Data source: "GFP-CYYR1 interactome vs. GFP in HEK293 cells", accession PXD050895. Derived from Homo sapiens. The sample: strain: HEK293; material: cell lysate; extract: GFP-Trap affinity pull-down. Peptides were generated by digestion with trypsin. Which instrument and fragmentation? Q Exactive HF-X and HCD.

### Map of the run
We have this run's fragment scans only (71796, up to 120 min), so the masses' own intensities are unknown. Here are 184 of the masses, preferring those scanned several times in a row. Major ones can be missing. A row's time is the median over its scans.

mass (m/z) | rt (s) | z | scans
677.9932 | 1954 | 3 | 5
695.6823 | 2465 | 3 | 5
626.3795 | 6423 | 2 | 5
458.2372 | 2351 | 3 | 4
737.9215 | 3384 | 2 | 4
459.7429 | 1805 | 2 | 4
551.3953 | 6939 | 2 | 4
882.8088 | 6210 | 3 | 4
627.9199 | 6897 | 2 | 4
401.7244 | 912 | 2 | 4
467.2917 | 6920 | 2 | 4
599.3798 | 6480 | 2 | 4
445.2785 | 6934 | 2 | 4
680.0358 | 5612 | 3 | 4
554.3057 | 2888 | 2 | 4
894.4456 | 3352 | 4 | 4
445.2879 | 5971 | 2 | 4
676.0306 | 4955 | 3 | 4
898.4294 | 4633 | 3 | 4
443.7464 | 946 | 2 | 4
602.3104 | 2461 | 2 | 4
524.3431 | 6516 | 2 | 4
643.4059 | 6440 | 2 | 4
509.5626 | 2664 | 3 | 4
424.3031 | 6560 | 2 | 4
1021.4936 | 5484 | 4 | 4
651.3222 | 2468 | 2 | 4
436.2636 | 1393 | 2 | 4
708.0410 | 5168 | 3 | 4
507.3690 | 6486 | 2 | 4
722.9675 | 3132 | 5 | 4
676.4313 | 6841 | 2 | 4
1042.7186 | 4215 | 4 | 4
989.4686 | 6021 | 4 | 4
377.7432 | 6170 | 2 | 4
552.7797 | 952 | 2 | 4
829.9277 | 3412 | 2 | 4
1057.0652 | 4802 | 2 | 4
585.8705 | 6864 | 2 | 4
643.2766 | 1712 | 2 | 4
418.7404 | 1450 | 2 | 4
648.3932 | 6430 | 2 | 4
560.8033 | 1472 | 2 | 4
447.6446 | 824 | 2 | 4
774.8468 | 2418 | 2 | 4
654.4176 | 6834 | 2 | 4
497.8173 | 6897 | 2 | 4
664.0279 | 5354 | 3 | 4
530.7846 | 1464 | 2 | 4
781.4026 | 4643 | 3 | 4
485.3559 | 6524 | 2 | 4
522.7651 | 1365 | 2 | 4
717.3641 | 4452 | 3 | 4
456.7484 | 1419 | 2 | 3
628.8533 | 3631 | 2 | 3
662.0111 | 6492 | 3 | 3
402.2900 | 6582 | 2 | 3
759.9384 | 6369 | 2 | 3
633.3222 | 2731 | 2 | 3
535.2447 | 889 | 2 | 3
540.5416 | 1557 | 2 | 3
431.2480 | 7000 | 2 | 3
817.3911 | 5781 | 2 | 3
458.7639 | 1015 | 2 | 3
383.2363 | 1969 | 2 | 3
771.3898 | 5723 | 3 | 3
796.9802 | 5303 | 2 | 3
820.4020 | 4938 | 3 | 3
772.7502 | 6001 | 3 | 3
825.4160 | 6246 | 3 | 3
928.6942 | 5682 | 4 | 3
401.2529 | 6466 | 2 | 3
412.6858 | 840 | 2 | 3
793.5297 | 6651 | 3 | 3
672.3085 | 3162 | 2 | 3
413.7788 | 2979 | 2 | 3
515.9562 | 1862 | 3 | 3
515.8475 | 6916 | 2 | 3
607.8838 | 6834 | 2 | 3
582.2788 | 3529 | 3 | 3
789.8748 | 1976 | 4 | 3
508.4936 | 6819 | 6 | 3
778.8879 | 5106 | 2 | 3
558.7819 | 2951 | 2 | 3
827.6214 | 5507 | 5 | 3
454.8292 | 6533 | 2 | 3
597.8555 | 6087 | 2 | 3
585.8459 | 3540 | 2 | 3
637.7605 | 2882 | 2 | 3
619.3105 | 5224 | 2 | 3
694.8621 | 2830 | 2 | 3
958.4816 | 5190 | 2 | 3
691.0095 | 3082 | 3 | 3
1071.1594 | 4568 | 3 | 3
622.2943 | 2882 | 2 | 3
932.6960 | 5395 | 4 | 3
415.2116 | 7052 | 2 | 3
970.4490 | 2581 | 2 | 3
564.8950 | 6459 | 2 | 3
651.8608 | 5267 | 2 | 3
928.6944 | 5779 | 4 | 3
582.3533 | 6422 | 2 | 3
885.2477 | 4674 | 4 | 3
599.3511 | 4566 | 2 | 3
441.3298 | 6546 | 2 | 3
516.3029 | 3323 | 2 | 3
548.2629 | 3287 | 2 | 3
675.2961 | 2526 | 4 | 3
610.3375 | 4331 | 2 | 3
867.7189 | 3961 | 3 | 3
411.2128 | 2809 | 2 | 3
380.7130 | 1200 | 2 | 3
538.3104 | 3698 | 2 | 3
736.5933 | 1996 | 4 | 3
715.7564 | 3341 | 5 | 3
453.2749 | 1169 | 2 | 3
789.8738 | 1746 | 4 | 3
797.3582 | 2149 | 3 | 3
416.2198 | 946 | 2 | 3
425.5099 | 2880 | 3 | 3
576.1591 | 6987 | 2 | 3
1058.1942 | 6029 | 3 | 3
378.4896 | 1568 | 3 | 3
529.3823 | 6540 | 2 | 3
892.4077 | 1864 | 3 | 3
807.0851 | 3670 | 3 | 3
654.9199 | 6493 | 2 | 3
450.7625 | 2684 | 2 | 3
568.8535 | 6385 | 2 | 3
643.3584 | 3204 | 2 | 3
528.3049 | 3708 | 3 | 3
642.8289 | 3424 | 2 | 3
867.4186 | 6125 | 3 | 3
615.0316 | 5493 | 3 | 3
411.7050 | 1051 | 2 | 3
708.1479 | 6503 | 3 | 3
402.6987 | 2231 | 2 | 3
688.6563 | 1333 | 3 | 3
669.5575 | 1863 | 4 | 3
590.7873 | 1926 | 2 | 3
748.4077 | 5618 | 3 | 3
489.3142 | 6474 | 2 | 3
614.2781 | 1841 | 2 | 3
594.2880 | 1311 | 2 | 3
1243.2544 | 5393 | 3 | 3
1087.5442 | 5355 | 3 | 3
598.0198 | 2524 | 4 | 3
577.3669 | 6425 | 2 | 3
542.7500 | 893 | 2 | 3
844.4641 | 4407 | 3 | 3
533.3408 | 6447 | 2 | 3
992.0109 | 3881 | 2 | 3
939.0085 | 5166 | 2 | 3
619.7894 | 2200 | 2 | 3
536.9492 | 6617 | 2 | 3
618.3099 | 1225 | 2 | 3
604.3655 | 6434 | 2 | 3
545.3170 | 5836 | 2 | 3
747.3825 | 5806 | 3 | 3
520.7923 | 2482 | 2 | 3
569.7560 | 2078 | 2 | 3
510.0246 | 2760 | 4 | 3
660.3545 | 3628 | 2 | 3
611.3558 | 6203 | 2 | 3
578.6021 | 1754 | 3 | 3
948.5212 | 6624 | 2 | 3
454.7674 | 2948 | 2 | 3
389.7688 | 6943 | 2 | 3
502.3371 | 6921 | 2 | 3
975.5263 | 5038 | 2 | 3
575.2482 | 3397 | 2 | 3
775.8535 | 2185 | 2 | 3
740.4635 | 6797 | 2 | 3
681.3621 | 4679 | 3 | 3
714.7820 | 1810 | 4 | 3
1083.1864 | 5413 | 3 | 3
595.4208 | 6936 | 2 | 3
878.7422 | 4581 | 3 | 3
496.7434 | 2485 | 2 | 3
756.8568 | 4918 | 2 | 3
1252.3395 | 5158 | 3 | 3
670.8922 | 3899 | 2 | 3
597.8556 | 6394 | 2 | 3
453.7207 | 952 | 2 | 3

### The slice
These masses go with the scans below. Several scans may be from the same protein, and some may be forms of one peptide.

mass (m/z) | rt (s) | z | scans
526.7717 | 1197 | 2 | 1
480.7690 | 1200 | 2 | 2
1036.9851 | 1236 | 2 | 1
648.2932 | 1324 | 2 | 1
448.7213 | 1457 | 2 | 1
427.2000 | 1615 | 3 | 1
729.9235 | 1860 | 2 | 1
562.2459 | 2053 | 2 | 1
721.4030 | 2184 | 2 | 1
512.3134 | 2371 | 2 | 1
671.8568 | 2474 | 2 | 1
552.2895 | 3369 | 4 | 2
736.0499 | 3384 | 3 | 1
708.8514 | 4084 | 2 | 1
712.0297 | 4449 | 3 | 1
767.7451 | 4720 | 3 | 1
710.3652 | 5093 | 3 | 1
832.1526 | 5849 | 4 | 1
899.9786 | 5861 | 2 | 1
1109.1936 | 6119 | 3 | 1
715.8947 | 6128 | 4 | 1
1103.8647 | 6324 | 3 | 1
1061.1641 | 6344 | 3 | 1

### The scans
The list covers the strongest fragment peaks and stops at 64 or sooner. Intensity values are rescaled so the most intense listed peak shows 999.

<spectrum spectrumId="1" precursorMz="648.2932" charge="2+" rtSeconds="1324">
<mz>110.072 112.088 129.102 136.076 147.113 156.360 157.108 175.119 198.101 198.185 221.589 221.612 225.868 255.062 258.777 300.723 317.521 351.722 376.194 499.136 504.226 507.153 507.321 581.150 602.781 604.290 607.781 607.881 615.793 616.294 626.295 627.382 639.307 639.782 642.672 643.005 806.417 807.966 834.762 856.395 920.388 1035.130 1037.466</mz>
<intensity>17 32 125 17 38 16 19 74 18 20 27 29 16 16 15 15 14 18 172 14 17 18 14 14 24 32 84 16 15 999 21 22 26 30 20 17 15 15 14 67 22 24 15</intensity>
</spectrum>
ID: RM[Oxidation]AEFGPDSGGR (confidence 0.90)
Peaks accounted for:
| m/z | ion |
|---|---|
| 175.12 | y1 |
| 376.19 | y4 |
| 504.23 | b4 |
| 920.39 | b8 |
| 157.11 | y1-H2O |
| 856.40 | b8-CH4SO |
| 616.29 | precursor-CH4SO++ |
| 639.78 | precursor-NH3++ |
| 112.09 | imm R-NH3 |

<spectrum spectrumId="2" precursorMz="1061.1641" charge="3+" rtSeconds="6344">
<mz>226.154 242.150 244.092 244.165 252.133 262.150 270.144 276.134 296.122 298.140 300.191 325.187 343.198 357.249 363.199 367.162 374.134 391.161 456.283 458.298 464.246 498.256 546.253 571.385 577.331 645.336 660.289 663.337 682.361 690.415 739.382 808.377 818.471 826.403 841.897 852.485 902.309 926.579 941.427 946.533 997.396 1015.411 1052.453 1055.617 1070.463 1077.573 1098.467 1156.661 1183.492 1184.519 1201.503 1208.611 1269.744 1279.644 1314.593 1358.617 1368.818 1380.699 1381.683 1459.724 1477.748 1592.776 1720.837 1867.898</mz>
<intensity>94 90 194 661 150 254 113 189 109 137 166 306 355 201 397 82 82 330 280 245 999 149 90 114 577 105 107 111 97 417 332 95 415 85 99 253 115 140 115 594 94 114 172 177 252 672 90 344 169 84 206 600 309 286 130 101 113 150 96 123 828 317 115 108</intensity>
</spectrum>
ID: TVVSEFYDEMIFQDPTAMMQQLLTTSR (confidence 0.99)
Peaks accounted for:
| m/z | ion |
|---|---|
| 262.15 | y2 |
| 363.20 | y3 |
| 464.25 | y4 |
| 577.33 | y5 |
| 690.42 | y6 |
| 818.47 | y7 |
| 946.53 | y8 |
| 1077.57 | y9 |
| 1208.61 | y10 |
| 1279.64 | y11 |
| 1380.70 | y12 |
| 1477.75 | y13 |
| 739.38 | y13++ |
| 1592.78 | y14 |
| 1720.84 | y15 |
| 1867.90 | y16 |
| 300.19 | b3 |
| 663.34 | b6 |
| 826.40 | b7 |
| 941.43 | b8 |
| 1070.46 | b9 |
| 1201.50 | b10 |
| 1314.59 | b11 |
| 1459.72 | y13-H2O |
| 498.26 | b5-H2O |
| 1052.45 | b9-H2O |
| 1183.49 | b10-H2O |
| 242.15 | internal-QL |
| 244.09 | internal-QD |
| 252.13 | internal-PTA-H2O |
| 270.14 | internal-PTA |
| 276.13 | internal-FQ |
| 391.16 | internal-FQD |
| 456.28 | internal-QLLT |
| 660.29 | internal-PTAMMQ |

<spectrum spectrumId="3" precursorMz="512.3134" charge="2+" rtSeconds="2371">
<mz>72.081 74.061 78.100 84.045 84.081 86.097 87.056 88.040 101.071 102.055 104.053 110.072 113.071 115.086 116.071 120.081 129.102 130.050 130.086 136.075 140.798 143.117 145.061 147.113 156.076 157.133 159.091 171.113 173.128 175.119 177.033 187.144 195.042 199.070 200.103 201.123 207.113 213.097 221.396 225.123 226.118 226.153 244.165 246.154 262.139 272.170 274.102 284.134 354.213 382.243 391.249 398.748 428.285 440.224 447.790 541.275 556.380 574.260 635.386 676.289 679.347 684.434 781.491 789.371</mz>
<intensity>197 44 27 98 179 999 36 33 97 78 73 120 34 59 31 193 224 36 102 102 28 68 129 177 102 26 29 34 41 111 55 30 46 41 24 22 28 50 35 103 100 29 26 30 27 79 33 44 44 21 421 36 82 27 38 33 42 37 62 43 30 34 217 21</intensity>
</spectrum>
ID: no confident match

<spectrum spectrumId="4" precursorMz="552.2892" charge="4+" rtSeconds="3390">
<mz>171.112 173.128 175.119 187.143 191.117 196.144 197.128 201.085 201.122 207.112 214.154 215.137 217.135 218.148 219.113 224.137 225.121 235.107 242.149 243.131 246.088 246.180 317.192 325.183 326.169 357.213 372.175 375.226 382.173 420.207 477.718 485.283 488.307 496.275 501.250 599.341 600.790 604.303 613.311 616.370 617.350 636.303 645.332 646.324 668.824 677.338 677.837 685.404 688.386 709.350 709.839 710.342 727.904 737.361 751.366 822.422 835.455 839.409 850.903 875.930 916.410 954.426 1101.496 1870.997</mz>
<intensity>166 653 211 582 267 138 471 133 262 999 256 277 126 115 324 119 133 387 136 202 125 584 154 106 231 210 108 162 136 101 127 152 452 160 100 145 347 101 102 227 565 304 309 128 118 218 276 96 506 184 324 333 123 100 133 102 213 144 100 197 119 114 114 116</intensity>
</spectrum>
ID: QLTLGAYKHETEFAELEVK (confidence 0.90)
Peaks accounted for:
| m/z | ion |
|---|---|
| 246.18 | y2 |
| 375.23 | y3 |
| 488.31 | y4 |
| 617.35 | y5 |
| 688.39 | y6 |
| 835.46 | y7 |
| 875.93 | y15++ |
| 242.15 | b2 |
| 357.21 | y3-H2O |
| 599.34 | y5-H2O |
| 224.14 | b2-H2O |
| 225.12 | b2-NH3 |
| 325.18 | b3-H2O |
| 326.17 | b3-NH3 |
| 496.28 | b5-NH3 |
| 613.31 | b11-NH3++ |
| 677.34 | b12-H2O++ |
| 677.84 | b12-NH3++ |
| 751.37 | b13-NH3++ |
| 214.15 | a2 |
| 372.18 | internal-ELE |

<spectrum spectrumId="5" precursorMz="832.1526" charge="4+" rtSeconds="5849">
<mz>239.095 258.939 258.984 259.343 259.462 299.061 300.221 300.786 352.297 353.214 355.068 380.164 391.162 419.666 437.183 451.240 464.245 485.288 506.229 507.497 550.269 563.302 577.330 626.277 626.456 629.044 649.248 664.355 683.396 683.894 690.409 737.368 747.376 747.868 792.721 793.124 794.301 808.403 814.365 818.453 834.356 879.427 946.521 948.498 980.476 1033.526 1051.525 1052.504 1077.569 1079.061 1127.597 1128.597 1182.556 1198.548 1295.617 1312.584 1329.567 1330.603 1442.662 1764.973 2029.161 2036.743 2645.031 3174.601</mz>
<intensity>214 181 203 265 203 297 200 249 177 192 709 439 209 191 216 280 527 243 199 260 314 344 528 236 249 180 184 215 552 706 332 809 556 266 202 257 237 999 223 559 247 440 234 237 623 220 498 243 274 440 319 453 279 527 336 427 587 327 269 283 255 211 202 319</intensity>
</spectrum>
Against scan 2, the neutral mass is about 144.11 Da heavier. Recurring here: scan 2's y4, y5, y6, y7, y8 and y9.
ID: KTVVSEFYDEMIFQDPTAM[Oxidation]MQQLLTTSR (confidence 0.80) or KTVVSEFYDEMIFQDPTAMM[Oxidation]QQLLTTSR (confidence 0.10)
The doubt is over which residue is modified.
Fragments explained for the first candidate:
| m/z | ion |
|---|---|
| 464.25 | y4 |
| 577.33 | y5 |
| 690.41 | y6 |
| 818.45 | y7 |
| 946.52 | y8 |
| 1077.57 | y9 |
| 1295.62 | y11 |
| 747.38 | y13++ |
| 1198.55 | b10 |
| 1442.66 | b12 |
| 1051.53 | b9-H2O |
| 1052.50 | b9-NH3 |
| 1312.58 | b11-NH3 |
| 391.16 | internal-FQD |
Probable co-eluting peptide: LCYVALDFEQEMATAASSSSLEK (3+), giving b3 380.16, b5 550.27, y5 563.30, y7 737.37, y8 808.40, y12 1182.56

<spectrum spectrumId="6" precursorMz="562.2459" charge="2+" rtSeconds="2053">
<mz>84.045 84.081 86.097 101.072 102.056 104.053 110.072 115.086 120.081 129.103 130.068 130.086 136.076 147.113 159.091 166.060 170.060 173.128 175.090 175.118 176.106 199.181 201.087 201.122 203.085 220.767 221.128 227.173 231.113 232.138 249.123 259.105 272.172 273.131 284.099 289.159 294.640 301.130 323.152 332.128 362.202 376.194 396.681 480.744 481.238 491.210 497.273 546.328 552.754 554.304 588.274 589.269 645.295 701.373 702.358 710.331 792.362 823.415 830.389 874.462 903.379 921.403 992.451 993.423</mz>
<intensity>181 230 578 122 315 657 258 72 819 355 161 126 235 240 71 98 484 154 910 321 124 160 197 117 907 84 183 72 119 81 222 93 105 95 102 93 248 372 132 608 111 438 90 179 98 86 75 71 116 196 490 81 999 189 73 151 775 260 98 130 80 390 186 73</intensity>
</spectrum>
Relative to scan 1, the neutral mass is about 172.09 Da lighter. Recurring here: scan 1's y1 and y4. Moved by the same mass: scan 1's b4 to 332.13 (b3 here).
ID: MAEFGPDSGGR (confidence 0.99)
Peaks accounted for:
| m/z | ion |
|---|---|
| 175.12 | y1 |
| 232.14 | y2 |
| 289.16 | y3 |
| 376.19 | y4 |
| 588.27 | y6 |
| 294.64 | y6++ |
| 645.30 | y7 |
| 323.15 | y7++ |
| 792.36 | y8 |
| 396.68 | y8++ |
| 921.40 | y9 |
| 992.45 | y10 |
| 203.09 | b2 |
| 332.13 | b3 |
| 175.09 | a2 |
| 201.09 | internal-AE |
| 84.05 | imm E-H2O |
| 102.06 | imm E |
| 104.05 | imm M |
| 120.08 | imm F |

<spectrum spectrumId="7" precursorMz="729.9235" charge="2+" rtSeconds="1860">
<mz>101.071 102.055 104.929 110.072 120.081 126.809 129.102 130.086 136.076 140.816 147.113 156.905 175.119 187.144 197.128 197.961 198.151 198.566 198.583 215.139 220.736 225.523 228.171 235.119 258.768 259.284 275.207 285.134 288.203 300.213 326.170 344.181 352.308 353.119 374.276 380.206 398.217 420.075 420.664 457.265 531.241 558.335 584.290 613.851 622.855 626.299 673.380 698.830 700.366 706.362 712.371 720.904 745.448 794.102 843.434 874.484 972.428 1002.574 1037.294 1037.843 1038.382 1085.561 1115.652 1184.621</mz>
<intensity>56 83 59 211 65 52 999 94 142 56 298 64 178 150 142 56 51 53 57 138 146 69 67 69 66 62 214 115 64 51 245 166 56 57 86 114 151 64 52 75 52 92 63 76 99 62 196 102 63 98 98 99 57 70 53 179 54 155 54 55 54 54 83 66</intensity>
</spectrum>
ID: ITELKEEIEVKK (confidence 0.99)
Peaks accounted for:
| m/z | ion |
|---|---|
| 147.11 | y1 |
| 275.21 | y2 |
| 374.28 | y3 |
| 745.45 | y6 |
| 874.48 | y7 |
| 1002.57 | y8 |
| 1115.65 | y9 |
| 558.34 | y9++ |
| 622.86 | y10++ |
| 673.38 | y11++ |
| 215.14 | b2 |
| 344.18 | b3 |
| 457.27 | b4 |
| 843.43 | b7 |
| 1085.56 | b9 |
| 1184.62 | b10 |
| 129.10 | y1-H2O |
| 130.09 | y1-NH3 |
| 613.85 | y10-H2O++ |
| 197.13 | b2-H2O |
| 326.17 | b3-H2O |
| 187.14 | a2 |
| 102.06 | imm E |

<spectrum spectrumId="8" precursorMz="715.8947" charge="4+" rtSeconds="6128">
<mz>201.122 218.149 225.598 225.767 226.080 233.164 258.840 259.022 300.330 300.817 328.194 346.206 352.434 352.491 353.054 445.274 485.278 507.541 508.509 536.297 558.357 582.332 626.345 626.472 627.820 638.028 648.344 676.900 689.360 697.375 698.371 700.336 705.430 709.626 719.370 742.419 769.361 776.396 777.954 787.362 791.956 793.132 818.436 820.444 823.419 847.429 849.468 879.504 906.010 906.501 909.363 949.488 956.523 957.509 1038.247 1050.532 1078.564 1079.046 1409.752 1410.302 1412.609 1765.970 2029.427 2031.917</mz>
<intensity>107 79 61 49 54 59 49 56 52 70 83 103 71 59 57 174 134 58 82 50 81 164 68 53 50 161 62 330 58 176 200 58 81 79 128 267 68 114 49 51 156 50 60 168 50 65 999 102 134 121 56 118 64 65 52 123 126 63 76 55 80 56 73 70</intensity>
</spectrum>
ID: RLLLPLFREVDMVDITEDFLVQAK (confidence 0.99)
Peaks accounted for:
| m/z | ion |
|---|---|
| 218.15 | y2 |
| 346.21 | y3 |
| 445.27 | y4 |
| 558.36 | y5 |
| 705.43 | y6 |
| 820.44 | y7 |
| 949.49 | y8 |
| 1050.53 | y9 |
| 689.36 | y12++ |
| 676.90 | b11++ |
| 742.42 | b12++ |
| 791.96 | b13++ |
| 849.47 | b14++ |
| 906.01 | b15++ |
| 956.52 | b16++ |
| 638.03 | b16+++ |
| 1078.56 | b18++ |
| 201.12 | y2-NH3 |
| 328.19 | y3-H2O |

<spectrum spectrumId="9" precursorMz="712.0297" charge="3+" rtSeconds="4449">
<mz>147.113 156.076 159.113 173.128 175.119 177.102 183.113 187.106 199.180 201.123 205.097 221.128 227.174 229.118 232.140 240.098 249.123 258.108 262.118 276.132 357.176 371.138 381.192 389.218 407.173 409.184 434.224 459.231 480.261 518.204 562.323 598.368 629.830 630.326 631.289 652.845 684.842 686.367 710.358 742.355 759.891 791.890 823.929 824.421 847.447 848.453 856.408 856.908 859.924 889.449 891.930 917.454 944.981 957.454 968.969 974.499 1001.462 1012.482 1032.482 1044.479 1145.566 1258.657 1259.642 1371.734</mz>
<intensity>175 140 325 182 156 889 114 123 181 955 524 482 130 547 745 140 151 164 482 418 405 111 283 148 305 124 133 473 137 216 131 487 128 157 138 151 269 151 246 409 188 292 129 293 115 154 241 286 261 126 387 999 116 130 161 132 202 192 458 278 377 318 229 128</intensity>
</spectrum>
ID: VEQMFQILLDPEEKGTEK (confidence 0.99)
Peaks accounted for:
| m/z | ion |
|---|---|
| 147.11 | y1 |
| 434.22 | y4 |
| 562.32 | y5 |
| 917.45 | y8 |
| 459.23 | y8++ |
| 1032.48 | y9 |
| 1145.57 | y10 |
| 1258.66 | y11 |
| 629.83 | y11++ |
| 1371.73 | y12 |
| 686.37 | y12++ |
| 823.93 | y14++ |
| 889.45 | y15++ |
| 229.12 | b2 |
| 357.18 | b3 |
| 201.12 | a2 |
| 389.22 | internal-FQI |
| 407.17 | internal-QMF |
| 630.33 | y11++ 13C |

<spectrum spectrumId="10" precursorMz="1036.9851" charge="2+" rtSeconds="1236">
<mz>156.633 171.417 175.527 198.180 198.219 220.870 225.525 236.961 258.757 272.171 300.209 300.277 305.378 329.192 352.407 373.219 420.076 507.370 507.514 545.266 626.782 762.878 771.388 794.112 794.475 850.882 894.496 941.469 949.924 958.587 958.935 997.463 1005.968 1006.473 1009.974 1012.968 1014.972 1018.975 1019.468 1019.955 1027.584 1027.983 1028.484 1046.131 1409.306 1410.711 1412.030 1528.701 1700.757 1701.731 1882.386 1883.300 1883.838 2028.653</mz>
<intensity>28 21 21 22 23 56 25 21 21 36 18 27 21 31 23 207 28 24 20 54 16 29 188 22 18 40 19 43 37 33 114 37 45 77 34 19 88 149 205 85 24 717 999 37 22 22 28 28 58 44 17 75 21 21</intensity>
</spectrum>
ID: SGQGSDRGSGSRPGIEGDTPR (confidence 0.90)
Peaks accounted for:
| m/z | ion |
|---|---|
| 272.17 | y2 |
| 373.22 | y3 |
| 545.27 | y5 |
| 941.47 | y9 |
| 771.39 | y15++ |
| 1528.70 | b16 |
| 1700.76 | b18 |
| 850.88 | b18++ |
| 949.92 | b20++ |
| 762.88 | y15-NH3++ |
| 1027.98 | precursor-H2O++ |
| 1028.48 | precursor-H2O++ 13C |

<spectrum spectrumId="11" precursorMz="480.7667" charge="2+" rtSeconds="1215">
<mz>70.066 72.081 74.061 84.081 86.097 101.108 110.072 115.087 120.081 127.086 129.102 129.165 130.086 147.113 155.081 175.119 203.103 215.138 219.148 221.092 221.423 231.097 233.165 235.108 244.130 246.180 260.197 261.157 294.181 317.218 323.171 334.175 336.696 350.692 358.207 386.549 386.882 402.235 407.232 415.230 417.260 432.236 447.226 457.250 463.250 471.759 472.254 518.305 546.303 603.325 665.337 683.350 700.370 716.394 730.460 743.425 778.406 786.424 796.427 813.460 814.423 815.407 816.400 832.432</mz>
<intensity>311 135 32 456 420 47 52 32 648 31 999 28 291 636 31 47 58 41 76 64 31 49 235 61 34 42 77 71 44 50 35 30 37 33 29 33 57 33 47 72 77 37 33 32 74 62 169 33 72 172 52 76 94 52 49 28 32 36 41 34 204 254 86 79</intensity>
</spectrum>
ID: FLREGPNK (confidence 0.99)
Peaks accounted for:
| m/z | ion |
|---|---|
| 147.11 | y1 |
| 358.21 | y3 |
| 415.23 | y4 |
| 813.46 | y7 |
| 407.23 | y7++ |
| 261.16 | b2 |
| 417.26 | b3 |
| 546.30 | b4 |
| 603.33 | b5 |
| 700.37 | b6 |
| 350.69 | b6++ |
| 814.42 | b7 |
| 129.10 | y1-H2O |
| 130.09 | y1-NH3 |
| 244.13 | y2-NH3 |
| 796.43 | y7-NH3 |
| 683.35 | b6-NH3 |
| 233.17 | a2 |
| 518.31 | a4 |
| 786.42 | a7 |
| 471.76 | precursor-H2O++ |
| 472.25 | precursor-NH3++ |
| 127.09 | internal-GP-CO |
| 155.08 | internal-GP |
| 70.07 | imm P |
| 84.08 | imm K-NH3 |
| 86.10 | imm L/I |
| 101.11 | imm K |
| 120.08 | imm F |

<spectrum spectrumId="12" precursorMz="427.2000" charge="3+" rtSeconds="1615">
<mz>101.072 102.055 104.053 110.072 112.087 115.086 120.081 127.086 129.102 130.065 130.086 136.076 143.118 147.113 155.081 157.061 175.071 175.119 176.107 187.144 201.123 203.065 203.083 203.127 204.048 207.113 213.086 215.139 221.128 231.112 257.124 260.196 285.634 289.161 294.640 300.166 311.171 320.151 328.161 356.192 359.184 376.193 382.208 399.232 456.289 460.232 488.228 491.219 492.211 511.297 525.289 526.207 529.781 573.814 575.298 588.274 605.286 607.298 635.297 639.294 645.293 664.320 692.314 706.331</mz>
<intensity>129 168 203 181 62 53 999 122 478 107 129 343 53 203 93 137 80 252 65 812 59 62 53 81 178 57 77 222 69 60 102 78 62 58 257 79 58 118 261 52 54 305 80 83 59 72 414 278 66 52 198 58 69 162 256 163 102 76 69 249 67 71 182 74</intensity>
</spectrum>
Compared with scan 1, the neutral mass is about 15.99 Da lighter. Shared peaks include scan 1's y1 and y4. Moved by the same mass: scan 1's b4 to 488.23.
ID: RMAEFGPDSGGR (confidence 0.99)
Peaks accounted for:
| m/z | ion |
|---|---|
| 175.12 | y1 |
| 289.16 | y3 |
| 376.19 | y4 |
| 491.22 | y5 |
| 588.27 | y6 |
| 294.64 | y6++ |
| 645.29 | y7 |
| 359.18 | b3 |
| 488.23 | b4 |
| 635.30 | b5 |
| 692.31 | b6 |
| 285.63 | y6-H2O++ |
| 460.23 | a4 |
| 607.30 | a5 |
| 664.32 | a6 |
| 102.06 | imm E |
| 104.05 | imm M |
| 112.09 | imm R-NH3 |
| 120.08 | imm F |

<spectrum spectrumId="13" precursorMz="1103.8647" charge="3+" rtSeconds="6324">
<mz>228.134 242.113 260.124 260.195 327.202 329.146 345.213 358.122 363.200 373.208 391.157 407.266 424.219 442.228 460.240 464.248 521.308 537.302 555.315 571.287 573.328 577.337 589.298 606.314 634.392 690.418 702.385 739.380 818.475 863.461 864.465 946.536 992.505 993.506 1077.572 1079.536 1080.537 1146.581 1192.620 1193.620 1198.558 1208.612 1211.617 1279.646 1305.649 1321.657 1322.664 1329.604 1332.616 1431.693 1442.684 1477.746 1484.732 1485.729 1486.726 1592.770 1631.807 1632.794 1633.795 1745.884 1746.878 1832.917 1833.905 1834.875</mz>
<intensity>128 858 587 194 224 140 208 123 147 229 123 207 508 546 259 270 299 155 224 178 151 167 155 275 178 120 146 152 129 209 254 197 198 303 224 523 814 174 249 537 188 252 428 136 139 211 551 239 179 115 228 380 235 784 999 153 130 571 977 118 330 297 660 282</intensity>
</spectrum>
Compared with scan 2, this peptide measures about 128.10 Da heavier. The peaks in common include scan 2's y7, y8, y9, y10, y11, y13, y13++ and y14. Shifted by that mass: scan 2's b9 to 1198.56 (b10 here), b10 to 1329.60 (b11 here), b11 to 1442.68 (b12 here).
ID: KTVVSEFYDEMIFQDPTAMMQQLLTTSR (confidence 0.99)
Peaks accounted for:
| m/z | ion |
|---|---|
| 363.20 | y3 |
| 464.25 | y4 |
| 577.34 | y5 |
| 690.42 | y6 |
| 818.48 | y7 |
| 946.54 | y8 |
| 1077.57 | y9 |
| 1208.61 | y10 |
| 1279.65 | y11 |
| 1477.75 | y13 |
| 739.38 | y13++ |
| 1592.77 | y14 |
| 1198.56 | b10 |
| 1329.60 | b11 |
| 1442.68 | b12 |
Probable co-eluting peptide: STAISLFYELSENDLNFIK (2+), giving b3 260.12, y2 260.20, b4 373.21, y3 407.27, b5 460.24, y4 521.31, b6 573.33, y5 634.39, y7 863.46, y8 992.51, y9 1079.54, y10 1192.62, y11 1321.66, y12 1484.73, y13 1631.81

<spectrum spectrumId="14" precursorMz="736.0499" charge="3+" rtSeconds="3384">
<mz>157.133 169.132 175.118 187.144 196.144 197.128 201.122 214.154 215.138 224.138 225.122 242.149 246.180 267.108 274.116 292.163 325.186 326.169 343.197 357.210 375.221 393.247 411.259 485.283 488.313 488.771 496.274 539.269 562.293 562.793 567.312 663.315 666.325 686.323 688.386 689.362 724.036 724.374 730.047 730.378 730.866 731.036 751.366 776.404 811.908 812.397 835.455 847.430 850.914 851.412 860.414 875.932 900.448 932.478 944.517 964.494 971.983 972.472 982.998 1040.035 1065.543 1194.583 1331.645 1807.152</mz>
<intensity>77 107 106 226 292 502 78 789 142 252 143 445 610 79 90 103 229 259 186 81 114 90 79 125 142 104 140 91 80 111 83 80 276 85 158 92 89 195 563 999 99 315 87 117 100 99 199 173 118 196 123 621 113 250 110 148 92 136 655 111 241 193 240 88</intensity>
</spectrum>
Same neutral mass as scan 4, at another charge and at about the same time. The peaks in common include scan 4's b2, y2, y3, y6, y7 and y15++.
ID: QLTLGAYKHETEFAELEVK (confidence 0.99)
Peaks accounted for:
| m/z | ion |
|---|---|
| 246.18 | y2 |
| 375.22 | y3 |
| 688.39 | y6 |
| 835.46 | y7 |
| 964.49 | y8 |
| 1065.54 | y9 |
| 1194.58 | y10 |
| 1331.65 | y11 |
| 666.33 | y11++ |
| 730.38 | y12++ |
| 811.91 | y13++ |
| 847.43 | y14++ |
| 875.93 | y15++ |
| 932.48 | y16++ |
| 983.00 | y17++ |
| 242.15 | b2 |
| 343.20 | b3 |
| 357.21 | y3-H2O |
| 224.14 | b2-H2O |
| 225.12 | b2-NH3 |
| 325.19 | b3-H2O |
| 326.17 | b3-NH3 |
| 496.27 | b5-NH3 |
| 567.31 | b6-NH3 |
| 562.29 | b10-H2O++ |
| 562.79 | b10-NH3++ |
| 751.37 | b13-NH3++ |
| 850.91 | b15-H2O++ |
| 851.41 | b15-NH3++ |
| 971.98 | b17-H2O++ |
| 972.47 | b17-NH3++ |
| 214.15 | a2 |
| 730.05 | precursor-H2O+++ |
| 187.14 | internal-LT-CO |
| 197.13 | internal-LT-H2O |
| 215.14 | internal-LT |
| 267.11 | internal-HE |
| 292.16 | internal-YK |

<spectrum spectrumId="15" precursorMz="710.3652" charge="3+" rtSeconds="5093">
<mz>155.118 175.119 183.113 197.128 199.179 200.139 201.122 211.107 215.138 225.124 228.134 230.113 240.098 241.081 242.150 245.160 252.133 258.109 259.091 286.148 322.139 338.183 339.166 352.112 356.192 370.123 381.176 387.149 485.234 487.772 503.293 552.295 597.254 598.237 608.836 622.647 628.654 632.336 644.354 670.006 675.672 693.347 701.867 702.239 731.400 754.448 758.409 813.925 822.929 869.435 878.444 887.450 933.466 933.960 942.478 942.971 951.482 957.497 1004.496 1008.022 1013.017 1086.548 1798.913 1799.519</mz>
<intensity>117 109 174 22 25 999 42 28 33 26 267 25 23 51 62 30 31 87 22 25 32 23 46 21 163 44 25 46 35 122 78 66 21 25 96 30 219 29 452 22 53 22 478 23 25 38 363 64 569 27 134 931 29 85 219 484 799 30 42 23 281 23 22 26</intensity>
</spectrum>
ID: NLQEEIDALESRVESIQR (confidence 0.99)
Peaks accounted for:
| m/z | ion |
|---|---|
| 175.12 | y1 |
| 503.29 | y4 |
| 632.34 | y5 |
| 731.40 | y6 |
| 487.77 | y8++ |
| 552.30 | y9++ |
| 608.84 | y10++ |
| 644.35 | y11++ |
| 701.87 | y12++ |
| 758.41 | y13++ |
| 822.93 | y14++ |
| 887.45 | y15++ |
| 951.48 | y16++ |
| 1008.02 | y17++ |
| 228.13 | b2 |
| 356.19 | b3 |
| 485.23 | b4 |
| 286.15 | y2-NH3 |
| 1086.55 | y9-NH3 |
| 813.93 | y14-H2O++ |
| 878.44 | y15-H2O++ |
| 942.48 | y16-H2O++ |
| 942.97 | y16-NH3++ |
| 211.11 | b2-NH3 |
| 338.18 | b3-H2O |
| 339.17 | b3-NH3 |
| 597.25 | b5-NH3 |
| 200.14 | a2 |
| 183.11 | internal-SI-H2O |
| 201.12 | internal-SI |
| 230.11 | internal-QE-CO |
| 240.10 | internal-QE-H2O |
| 241.08 | internal-EE-H2O |
| 242.15 | internal-LQ |
| 258.11 | internal-QE |
| 259.09 | internal-EE |
| 387.15 | internal-QEE |

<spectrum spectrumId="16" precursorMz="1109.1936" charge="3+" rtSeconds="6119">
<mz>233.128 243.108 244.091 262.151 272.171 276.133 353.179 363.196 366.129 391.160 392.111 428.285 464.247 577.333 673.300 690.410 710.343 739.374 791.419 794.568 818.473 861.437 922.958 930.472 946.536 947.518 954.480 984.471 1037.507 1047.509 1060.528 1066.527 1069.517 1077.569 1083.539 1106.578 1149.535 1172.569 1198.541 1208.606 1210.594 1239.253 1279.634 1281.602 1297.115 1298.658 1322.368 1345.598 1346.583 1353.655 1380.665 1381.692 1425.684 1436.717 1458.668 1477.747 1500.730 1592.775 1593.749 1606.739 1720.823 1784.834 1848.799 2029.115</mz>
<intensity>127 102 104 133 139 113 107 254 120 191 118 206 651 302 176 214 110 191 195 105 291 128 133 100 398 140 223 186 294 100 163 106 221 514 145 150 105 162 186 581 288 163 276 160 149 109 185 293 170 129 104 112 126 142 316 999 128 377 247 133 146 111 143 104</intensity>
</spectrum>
Relative to scan 13, this peptide measures about 15.99 Da heavier. The peaks in common include that scan's y7, y8, y9, y10, y11, y13, y13++ and y14. Shifted by that mass: scan 13's b11 to 1345.60, b12 to 1458.67.
ID: KTVVSEFYDEM[Oxidation]IFQDPTAMMQQLLTTSR (confidence 0.99)
Peaks accounted for:
| m/z | ion |
|---|---|
| 262.15 | y2 |
| 363.20 | y3 |
| 464.25 | y4 |
| 577.33 | y5 |
| 690.41 | y6 |
| 818.47 | y7 |
| 946.54 | y8 |
| 1077.57 | y9 |
| 1208.61 | y10 |
| 1279.63 | y11 |
| 1477.75 | y13 |
| 739.37 | y13++ |
| 1592.78 | y14 |
| 1720.82 | y15 |
| 428.29 | b4 |
| 791.42 | b7 |
| 954.48 | b8 |
| 1069.52 | b9 |
| 1198.54 | b10 |
| 1345.60 | b11 |
| 673.30 | b11++ |
| 1458.67 | b12 |
| 1060.53 | y9-NH3 |
| 1281.60 | b11-CH4SO |
| 1784.83 | b15-CH4SO |
| 244.09 | internal-QD |
| 276.13 | internal-FQ |
| 391.16 | internal-FQD |
| 392.11 | internal-DEM[Oxidation] |

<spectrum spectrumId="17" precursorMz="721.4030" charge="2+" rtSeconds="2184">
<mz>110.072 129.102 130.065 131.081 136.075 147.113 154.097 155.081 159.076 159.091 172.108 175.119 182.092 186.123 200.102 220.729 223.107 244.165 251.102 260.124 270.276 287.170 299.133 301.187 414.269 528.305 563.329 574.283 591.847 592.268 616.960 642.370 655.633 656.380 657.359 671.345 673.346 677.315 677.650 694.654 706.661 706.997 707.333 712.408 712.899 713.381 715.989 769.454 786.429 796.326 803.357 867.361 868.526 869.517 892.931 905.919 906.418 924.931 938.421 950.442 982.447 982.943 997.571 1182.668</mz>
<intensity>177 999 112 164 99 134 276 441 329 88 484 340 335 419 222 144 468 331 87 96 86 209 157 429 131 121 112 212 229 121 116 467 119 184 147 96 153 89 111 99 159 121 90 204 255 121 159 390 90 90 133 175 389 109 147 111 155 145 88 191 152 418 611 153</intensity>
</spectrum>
ID: SATGKEVLQNLGPK (confidence 0.99)
Peaks accounted for:
| m/z | ion |
|---|---|
| 147.11 | y1 |
| 244.17 | y2 |
| 301.19 | y3 |
| 414.27 | y4 |
| 528.31 | y5 |
| 656.38 | y6 |
| 769.45 | y7 |
| 868.53 | y8 |
| 997.57 | y9 |
| 563.33 | y10++ |
| 1182.67 | y11 |
| 591.85 | y11++ |
| 642.37 | y12++ |
| 159.08 | b2 |
| 260.12 | b3 |
| 574.28 | b6 |
| 673.35 | b7 |
| 786.43 | b8 |
| 129.10 | y1-H2O |
| 299.13 | b4-H2O |
| 131.08 | a2 |
| 712.41 | precursor-H2O++ |
| 712.90 | precursor-NH3++ |
| 287.17 | internal-TGK |

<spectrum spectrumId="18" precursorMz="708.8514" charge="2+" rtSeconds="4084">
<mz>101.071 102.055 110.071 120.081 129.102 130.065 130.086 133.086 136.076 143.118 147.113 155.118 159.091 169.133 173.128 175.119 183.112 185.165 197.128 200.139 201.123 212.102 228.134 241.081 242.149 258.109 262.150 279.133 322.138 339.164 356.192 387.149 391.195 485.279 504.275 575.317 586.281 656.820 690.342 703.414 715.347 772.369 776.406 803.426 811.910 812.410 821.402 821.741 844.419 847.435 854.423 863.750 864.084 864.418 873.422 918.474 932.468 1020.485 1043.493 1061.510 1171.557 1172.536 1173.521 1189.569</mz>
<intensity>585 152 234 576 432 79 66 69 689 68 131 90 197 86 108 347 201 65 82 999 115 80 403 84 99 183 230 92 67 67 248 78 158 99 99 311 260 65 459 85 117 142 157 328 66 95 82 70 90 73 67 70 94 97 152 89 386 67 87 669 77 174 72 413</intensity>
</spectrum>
Against scan 15, the neutral mass is about 712.39 Da lighter. Shared peaks include scan 15's b2, b3 and y1.
ID: NLQEEIDALESR (confidence 0.99)
Peaks accounted for:
| m/z | ion |
|---|---|
| 175.12 | y1 |
| 262.15 | y2 |
| 391.20 | y3 |
| 504.28 | y4 |
| 575.32 | y5 |
| 690.34 | y6 |
| 803.43 | y7 |
| 932.47 | y8 |
| 1061.51 | y9 |
| 1189.57 | y10 |
| 228.13 | b2 |
| 356.19 | b3 |
| 1043.49 | y9-H2O |
| 1171.56 | y10-H2O |
| 1172.54 | y10-NH3 |
| 586.28 | y10-H2O++ |
| 339.16 | b3-NH3 |
| 200.14 | a2 |
| 242.15 | internal-LQ |
| 258.11 | internal-QE |
| 387.15 | internal-QEE |
| 101.07 | imm Q |
| 102.06 | imm E |

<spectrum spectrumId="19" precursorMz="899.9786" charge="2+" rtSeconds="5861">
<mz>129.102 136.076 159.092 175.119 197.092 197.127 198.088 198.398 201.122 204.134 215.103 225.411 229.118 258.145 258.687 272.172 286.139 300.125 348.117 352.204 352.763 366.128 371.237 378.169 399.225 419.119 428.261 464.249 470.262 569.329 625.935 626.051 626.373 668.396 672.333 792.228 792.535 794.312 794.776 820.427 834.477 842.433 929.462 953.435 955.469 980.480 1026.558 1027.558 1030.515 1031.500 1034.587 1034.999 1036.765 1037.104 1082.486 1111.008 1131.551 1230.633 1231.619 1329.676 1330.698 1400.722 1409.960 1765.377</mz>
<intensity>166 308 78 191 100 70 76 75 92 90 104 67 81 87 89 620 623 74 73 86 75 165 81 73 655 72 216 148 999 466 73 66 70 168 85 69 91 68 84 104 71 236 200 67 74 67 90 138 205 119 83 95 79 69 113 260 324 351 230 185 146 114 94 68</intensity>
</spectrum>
ID: [Acetyl]-TAALAVVTTSGLEDGVPR (confidence 0.99)
Peaks accounted for:
| m/z | ion |
|---|---|
| 175.12 | y1 |
| 272.17 | y2 |
| 371.24 | y3 |
| 428.26 | y4 |
| 672.33 | y6 |
| 842.43 | y8 |
| 929.46 | y9 |
| 1030.52 | y10 |
| 1131.55 | y11 |
| 1230.63 | y12 |
| 1400.72 | y14 |
| 215.10 | b2 |
| 286.14 | b3 |
| 399.23 | b4 |
| 470.26 | b5 |
| 569.33 | b6 |
| 668.40 | b7 |
| 197.09 | b2-H2O |
| 258.15 | a3 |
| 197.13 | internal-VP |
| 201.12 | internal-VT |

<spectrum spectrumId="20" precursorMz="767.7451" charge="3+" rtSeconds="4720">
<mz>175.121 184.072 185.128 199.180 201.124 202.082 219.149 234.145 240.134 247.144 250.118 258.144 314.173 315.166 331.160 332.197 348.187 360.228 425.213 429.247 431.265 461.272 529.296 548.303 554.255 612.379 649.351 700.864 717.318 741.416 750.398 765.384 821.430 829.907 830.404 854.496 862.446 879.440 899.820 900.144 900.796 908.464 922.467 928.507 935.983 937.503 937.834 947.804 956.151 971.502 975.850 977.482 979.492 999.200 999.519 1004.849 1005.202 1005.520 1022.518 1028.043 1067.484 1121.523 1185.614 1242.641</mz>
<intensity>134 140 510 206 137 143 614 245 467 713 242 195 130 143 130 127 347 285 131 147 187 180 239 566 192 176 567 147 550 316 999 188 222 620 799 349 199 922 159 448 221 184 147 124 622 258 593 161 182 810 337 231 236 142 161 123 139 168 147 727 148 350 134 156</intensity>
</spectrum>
ID: VFLALVEEVEDRGTVVAQGGGR (confidence 0.90)
Peaks accounted for:
| m/z | ion |
|---|---|
| 175.12 | y1 |
| 529.30 | y11++ |
| 765.38 | y15++ |
| 829.91 | y16++ |
| 879.44 | y17++ |
| 935.98 | y18++ |
| 971.50 | y19++ |
| 1028.04 | y20++ |
| 247.14 | b2 |
| 360.23 | b3 |
| 431.27 | b4 |
| 219.15 | a2 |
| 240.13 | internal-GTV-H2O |
| 258.14 | internal-GTV |
| 332.20 | internal-FLA |
Probable co-eluting peptide: NYQEAKDAFLGSFLYEYSR (3+), giving y3 425.21, y4 554.26, y5 717.32, y6 830.40, b9 1067.48, y9 1121.52

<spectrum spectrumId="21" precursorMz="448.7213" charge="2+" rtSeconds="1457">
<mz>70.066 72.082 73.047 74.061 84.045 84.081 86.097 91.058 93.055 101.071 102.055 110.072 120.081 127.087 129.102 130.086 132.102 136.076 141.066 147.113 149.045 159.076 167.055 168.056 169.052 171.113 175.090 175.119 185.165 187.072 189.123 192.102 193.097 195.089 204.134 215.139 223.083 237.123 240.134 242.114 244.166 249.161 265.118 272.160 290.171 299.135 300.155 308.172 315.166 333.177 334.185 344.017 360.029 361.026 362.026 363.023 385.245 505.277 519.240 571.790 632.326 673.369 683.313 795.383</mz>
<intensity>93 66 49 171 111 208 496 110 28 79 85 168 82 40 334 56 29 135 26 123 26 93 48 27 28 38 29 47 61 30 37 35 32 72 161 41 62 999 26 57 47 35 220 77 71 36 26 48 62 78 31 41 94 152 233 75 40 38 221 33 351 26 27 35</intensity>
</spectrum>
ID: TYLGEEGK (confidence 0.99)
Peaks accounted for:
| m/z | ion |
|---|---|
| 147.11 | y1 |
| 204.13 | y2 |
| 333.18 | y3 |
| 519.24 | y5 |
| 632.33 | y6 |
| 795.38 | y7 |
| 265.12 | b2 |
| 129.10 | y1-H2O |
| 130.09 | y1-NH3 |
| 315.17 | y3-H2O |
| 74.06 | a1 |
| 237.12 | a2 |
| 159.08 | internal-GE-CO |
| 171.11 | internal-LG |
| 187.07 | internal-GE |
| 300.16 | internal-LGE |
| 84.05 | imm E-H2O |
| 84.08 | imm K-NH3 |
| 86.10 | imm L/I |
| 102.06 | imm E |
| 136.08 | imm Y |

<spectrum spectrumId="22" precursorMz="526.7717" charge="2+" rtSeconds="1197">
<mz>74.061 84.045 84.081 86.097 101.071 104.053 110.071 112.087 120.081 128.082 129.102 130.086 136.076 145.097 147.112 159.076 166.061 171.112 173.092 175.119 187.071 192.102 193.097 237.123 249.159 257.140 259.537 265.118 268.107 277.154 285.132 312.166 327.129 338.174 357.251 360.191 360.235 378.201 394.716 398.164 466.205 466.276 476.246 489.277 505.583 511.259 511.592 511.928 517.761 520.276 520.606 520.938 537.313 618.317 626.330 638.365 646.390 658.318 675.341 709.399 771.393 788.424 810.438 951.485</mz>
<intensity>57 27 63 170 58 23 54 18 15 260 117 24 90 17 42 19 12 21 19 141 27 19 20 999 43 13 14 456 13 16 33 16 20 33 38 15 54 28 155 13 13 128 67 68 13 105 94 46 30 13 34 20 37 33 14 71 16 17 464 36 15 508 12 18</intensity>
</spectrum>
Compared with scan 21, the neutral mass is about 156.10 Da heavier. Recurring here: that scan's b2. Shifted by that mass: that scan's y2 to 360.24 (y3 here), y3 to 489.28 (y4 here), y5 to 675.34 (y6 here), y6 to 788.42 (y7 here), y7 to 951.49 (y8 here).
ID: TYLGEEGKR (confidence 0.99)
Peaks accounted for:
| m/z | ion |
|---|---|
| 175.12 | y1 |
| 360.24 | y3 |
| 489.28 | y4 |
| 618.32 | y5 |
| 675.34 | y6 |
| 338.17 | y6++ |
| 788.42 | y7 |
| 394.72 | y7++ |
| 951.49 | y8 |
| 476.25 | y8++ |
| 265.12 | b2 |
| 378.20 | b3 |
| 658.32 | y6-NH3 |
| 771.39 | y7-NH3 |
| 360.19 | b3-H2O |
| 74.06 | a1 |
| 237.12 | a2 |
| 517.76 | precursor-H2O++ |
| 159.08 | internal-GE-CO |
| 171.11 | internal-LG |
| 187.07 | internal-GE |
| 249.16 | internal-YL-CO |
| 277.15 | internal-YL |
| 84.05 | imm E-H2O |
| 84.08 | imm K-NH3 |
| 86.10 | imm L/I |
| 112.09 | imm R-NH3 |
| 136.08 | imm Y |

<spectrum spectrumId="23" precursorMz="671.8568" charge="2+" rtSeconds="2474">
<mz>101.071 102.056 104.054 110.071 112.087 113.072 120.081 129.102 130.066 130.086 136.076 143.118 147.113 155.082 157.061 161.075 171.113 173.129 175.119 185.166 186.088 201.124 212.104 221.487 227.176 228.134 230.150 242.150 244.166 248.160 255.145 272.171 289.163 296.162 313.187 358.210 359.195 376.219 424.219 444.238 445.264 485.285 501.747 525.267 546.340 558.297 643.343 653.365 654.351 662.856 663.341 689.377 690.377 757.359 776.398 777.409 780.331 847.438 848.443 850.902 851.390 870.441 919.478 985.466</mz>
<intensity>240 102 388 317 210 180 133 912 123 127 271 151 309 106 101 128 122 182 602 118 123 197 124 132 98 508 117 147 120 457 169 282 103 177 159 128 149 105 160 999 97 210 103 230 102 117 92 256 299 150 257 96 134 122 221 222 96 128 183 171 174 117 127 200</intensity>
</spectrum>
ID: GGIIDLEAERNR (confidence 0.99)
Peaks accounted for:
| m/z | ion |
|---|---|
| 175.12 | y1 |
| 289.16 | y2 |
| 445.26 | y3 |
| 444.24 | y7++ |
| 501.75 | y8++ |
| 558.30 | y9++ |
| 643.34 | y11++ |
| 228.13 | b3 |
| 757.36 | y6-NH3 |
| 870.44 | y7-NH3 |
| 985.47 | y8-NH3 |
| 662.86 | precursor-H2O++ |
| 663.34 | precursor-NH3++ |
| 102.06 | imm E |
| 112.09 | imm R-NH3 |

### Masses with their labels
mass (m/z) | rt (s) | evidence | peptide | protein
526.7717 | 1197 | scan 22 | TYLGEEGKR | NTMT1
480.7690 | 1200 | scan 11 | FLREGPNK | NTMT1
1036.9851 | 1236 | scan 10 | SGQGSDRGSGSRPGIEGDTPR | DPYSL3
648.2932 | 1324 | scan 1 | RM[Oxidation]AEFGPDSGGR | YEATS4
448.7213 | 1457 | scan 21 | TYLGEEGK | NTMT1
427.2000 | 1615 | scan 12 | RMAEFGPDSGGR | YEATS4
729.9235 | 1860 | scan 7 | ITELKEEIEVKK | PFDN4
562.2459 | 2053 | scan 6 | MAEFGPDSGGR | YEATS4
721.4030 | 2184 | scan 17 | SATGKEVLQNLGPK | DPYSL3
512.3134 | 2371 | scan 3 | no label | -
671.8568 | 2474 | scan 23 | GGIIDLEAERNR | RNF25
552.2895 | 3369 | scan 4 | QLTLGAYKHETEFAELEVK | YEATS4
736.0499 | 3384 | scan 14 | QLTLGAYKHETEFAELEVK | YEATS4
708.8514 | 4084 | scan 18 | NLQEEIDALESR | PFDN4
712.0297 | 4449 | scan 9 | VEQMFQILLDPEEKGTEK | UNC45A
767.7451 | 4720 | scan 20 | VFLALVEEVEDRGTVVAQGGGR | UNC45A
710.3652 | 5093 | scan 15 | NLQEEIDALESRVESIQR | PFDN4
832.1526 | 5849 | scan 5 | KTVVSEFYDEMIFQDPTAM[Oxidation]MQQLLTTSR (site uncertain) | YEATS4
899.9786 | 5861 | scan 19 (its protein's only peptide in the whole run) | [Acetyl]-TAALAVVTTSGLEDGVPR | IFT57 (rests on one peptide)
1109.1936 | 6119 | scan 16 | KTVVSEFYDEM[Oxidation]IFQDPTAMMQQLLTTSR | YEATS4
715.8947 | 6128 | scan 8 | RLLLPLFREVDMVDITEDFLVQAK | NTMT1
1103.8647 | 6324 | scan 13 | KTVVSEFYDEMIFQDPTAMMQQLLTTSR | YEATS4
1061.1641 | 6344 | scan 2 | TVVSEFYDEMIFQDPTAMMQQLLTTSR | YEATS4

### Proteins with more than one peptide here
- Scans 1, 2, 4, 5, 6, 12, 13, 14 and 16: 5 peptides of YEATS domain-containing protein 4 (YEATS4, O95619). These scans cover residues 4-15 and 132-178 of its 227 residues.
- Scans 7, 15 and 18: 3 peptides of Prefoldin subunit 4 (PFDN4, Q9NQP4). These scans cover residues 33-44 and 93-110 of its 134 residues.
- Scans 8, 11, 21 and 22: 4 peptides of N-terminal Xaa-Pro-Lys N-methyltransferase 1 (NTMT1, Q9BV86). These scans cover residues 52-59 and 78-110 of its 223 residues.
- Scans 9 and 20: 2 peptides of Protein unc-45 homolog A (UNC45A, Q9H3U1). These scans cover residues 153-170 and 670-691 of its 944 residues.
- Scans 10 and 17: 2 peptides of Isoform LCRMP-4 of Dihydropyrimidinase-related protein 3 (DPYSL3, Q14195-2). These scans cover residues 67-87 and 112-125 of its 684 residues.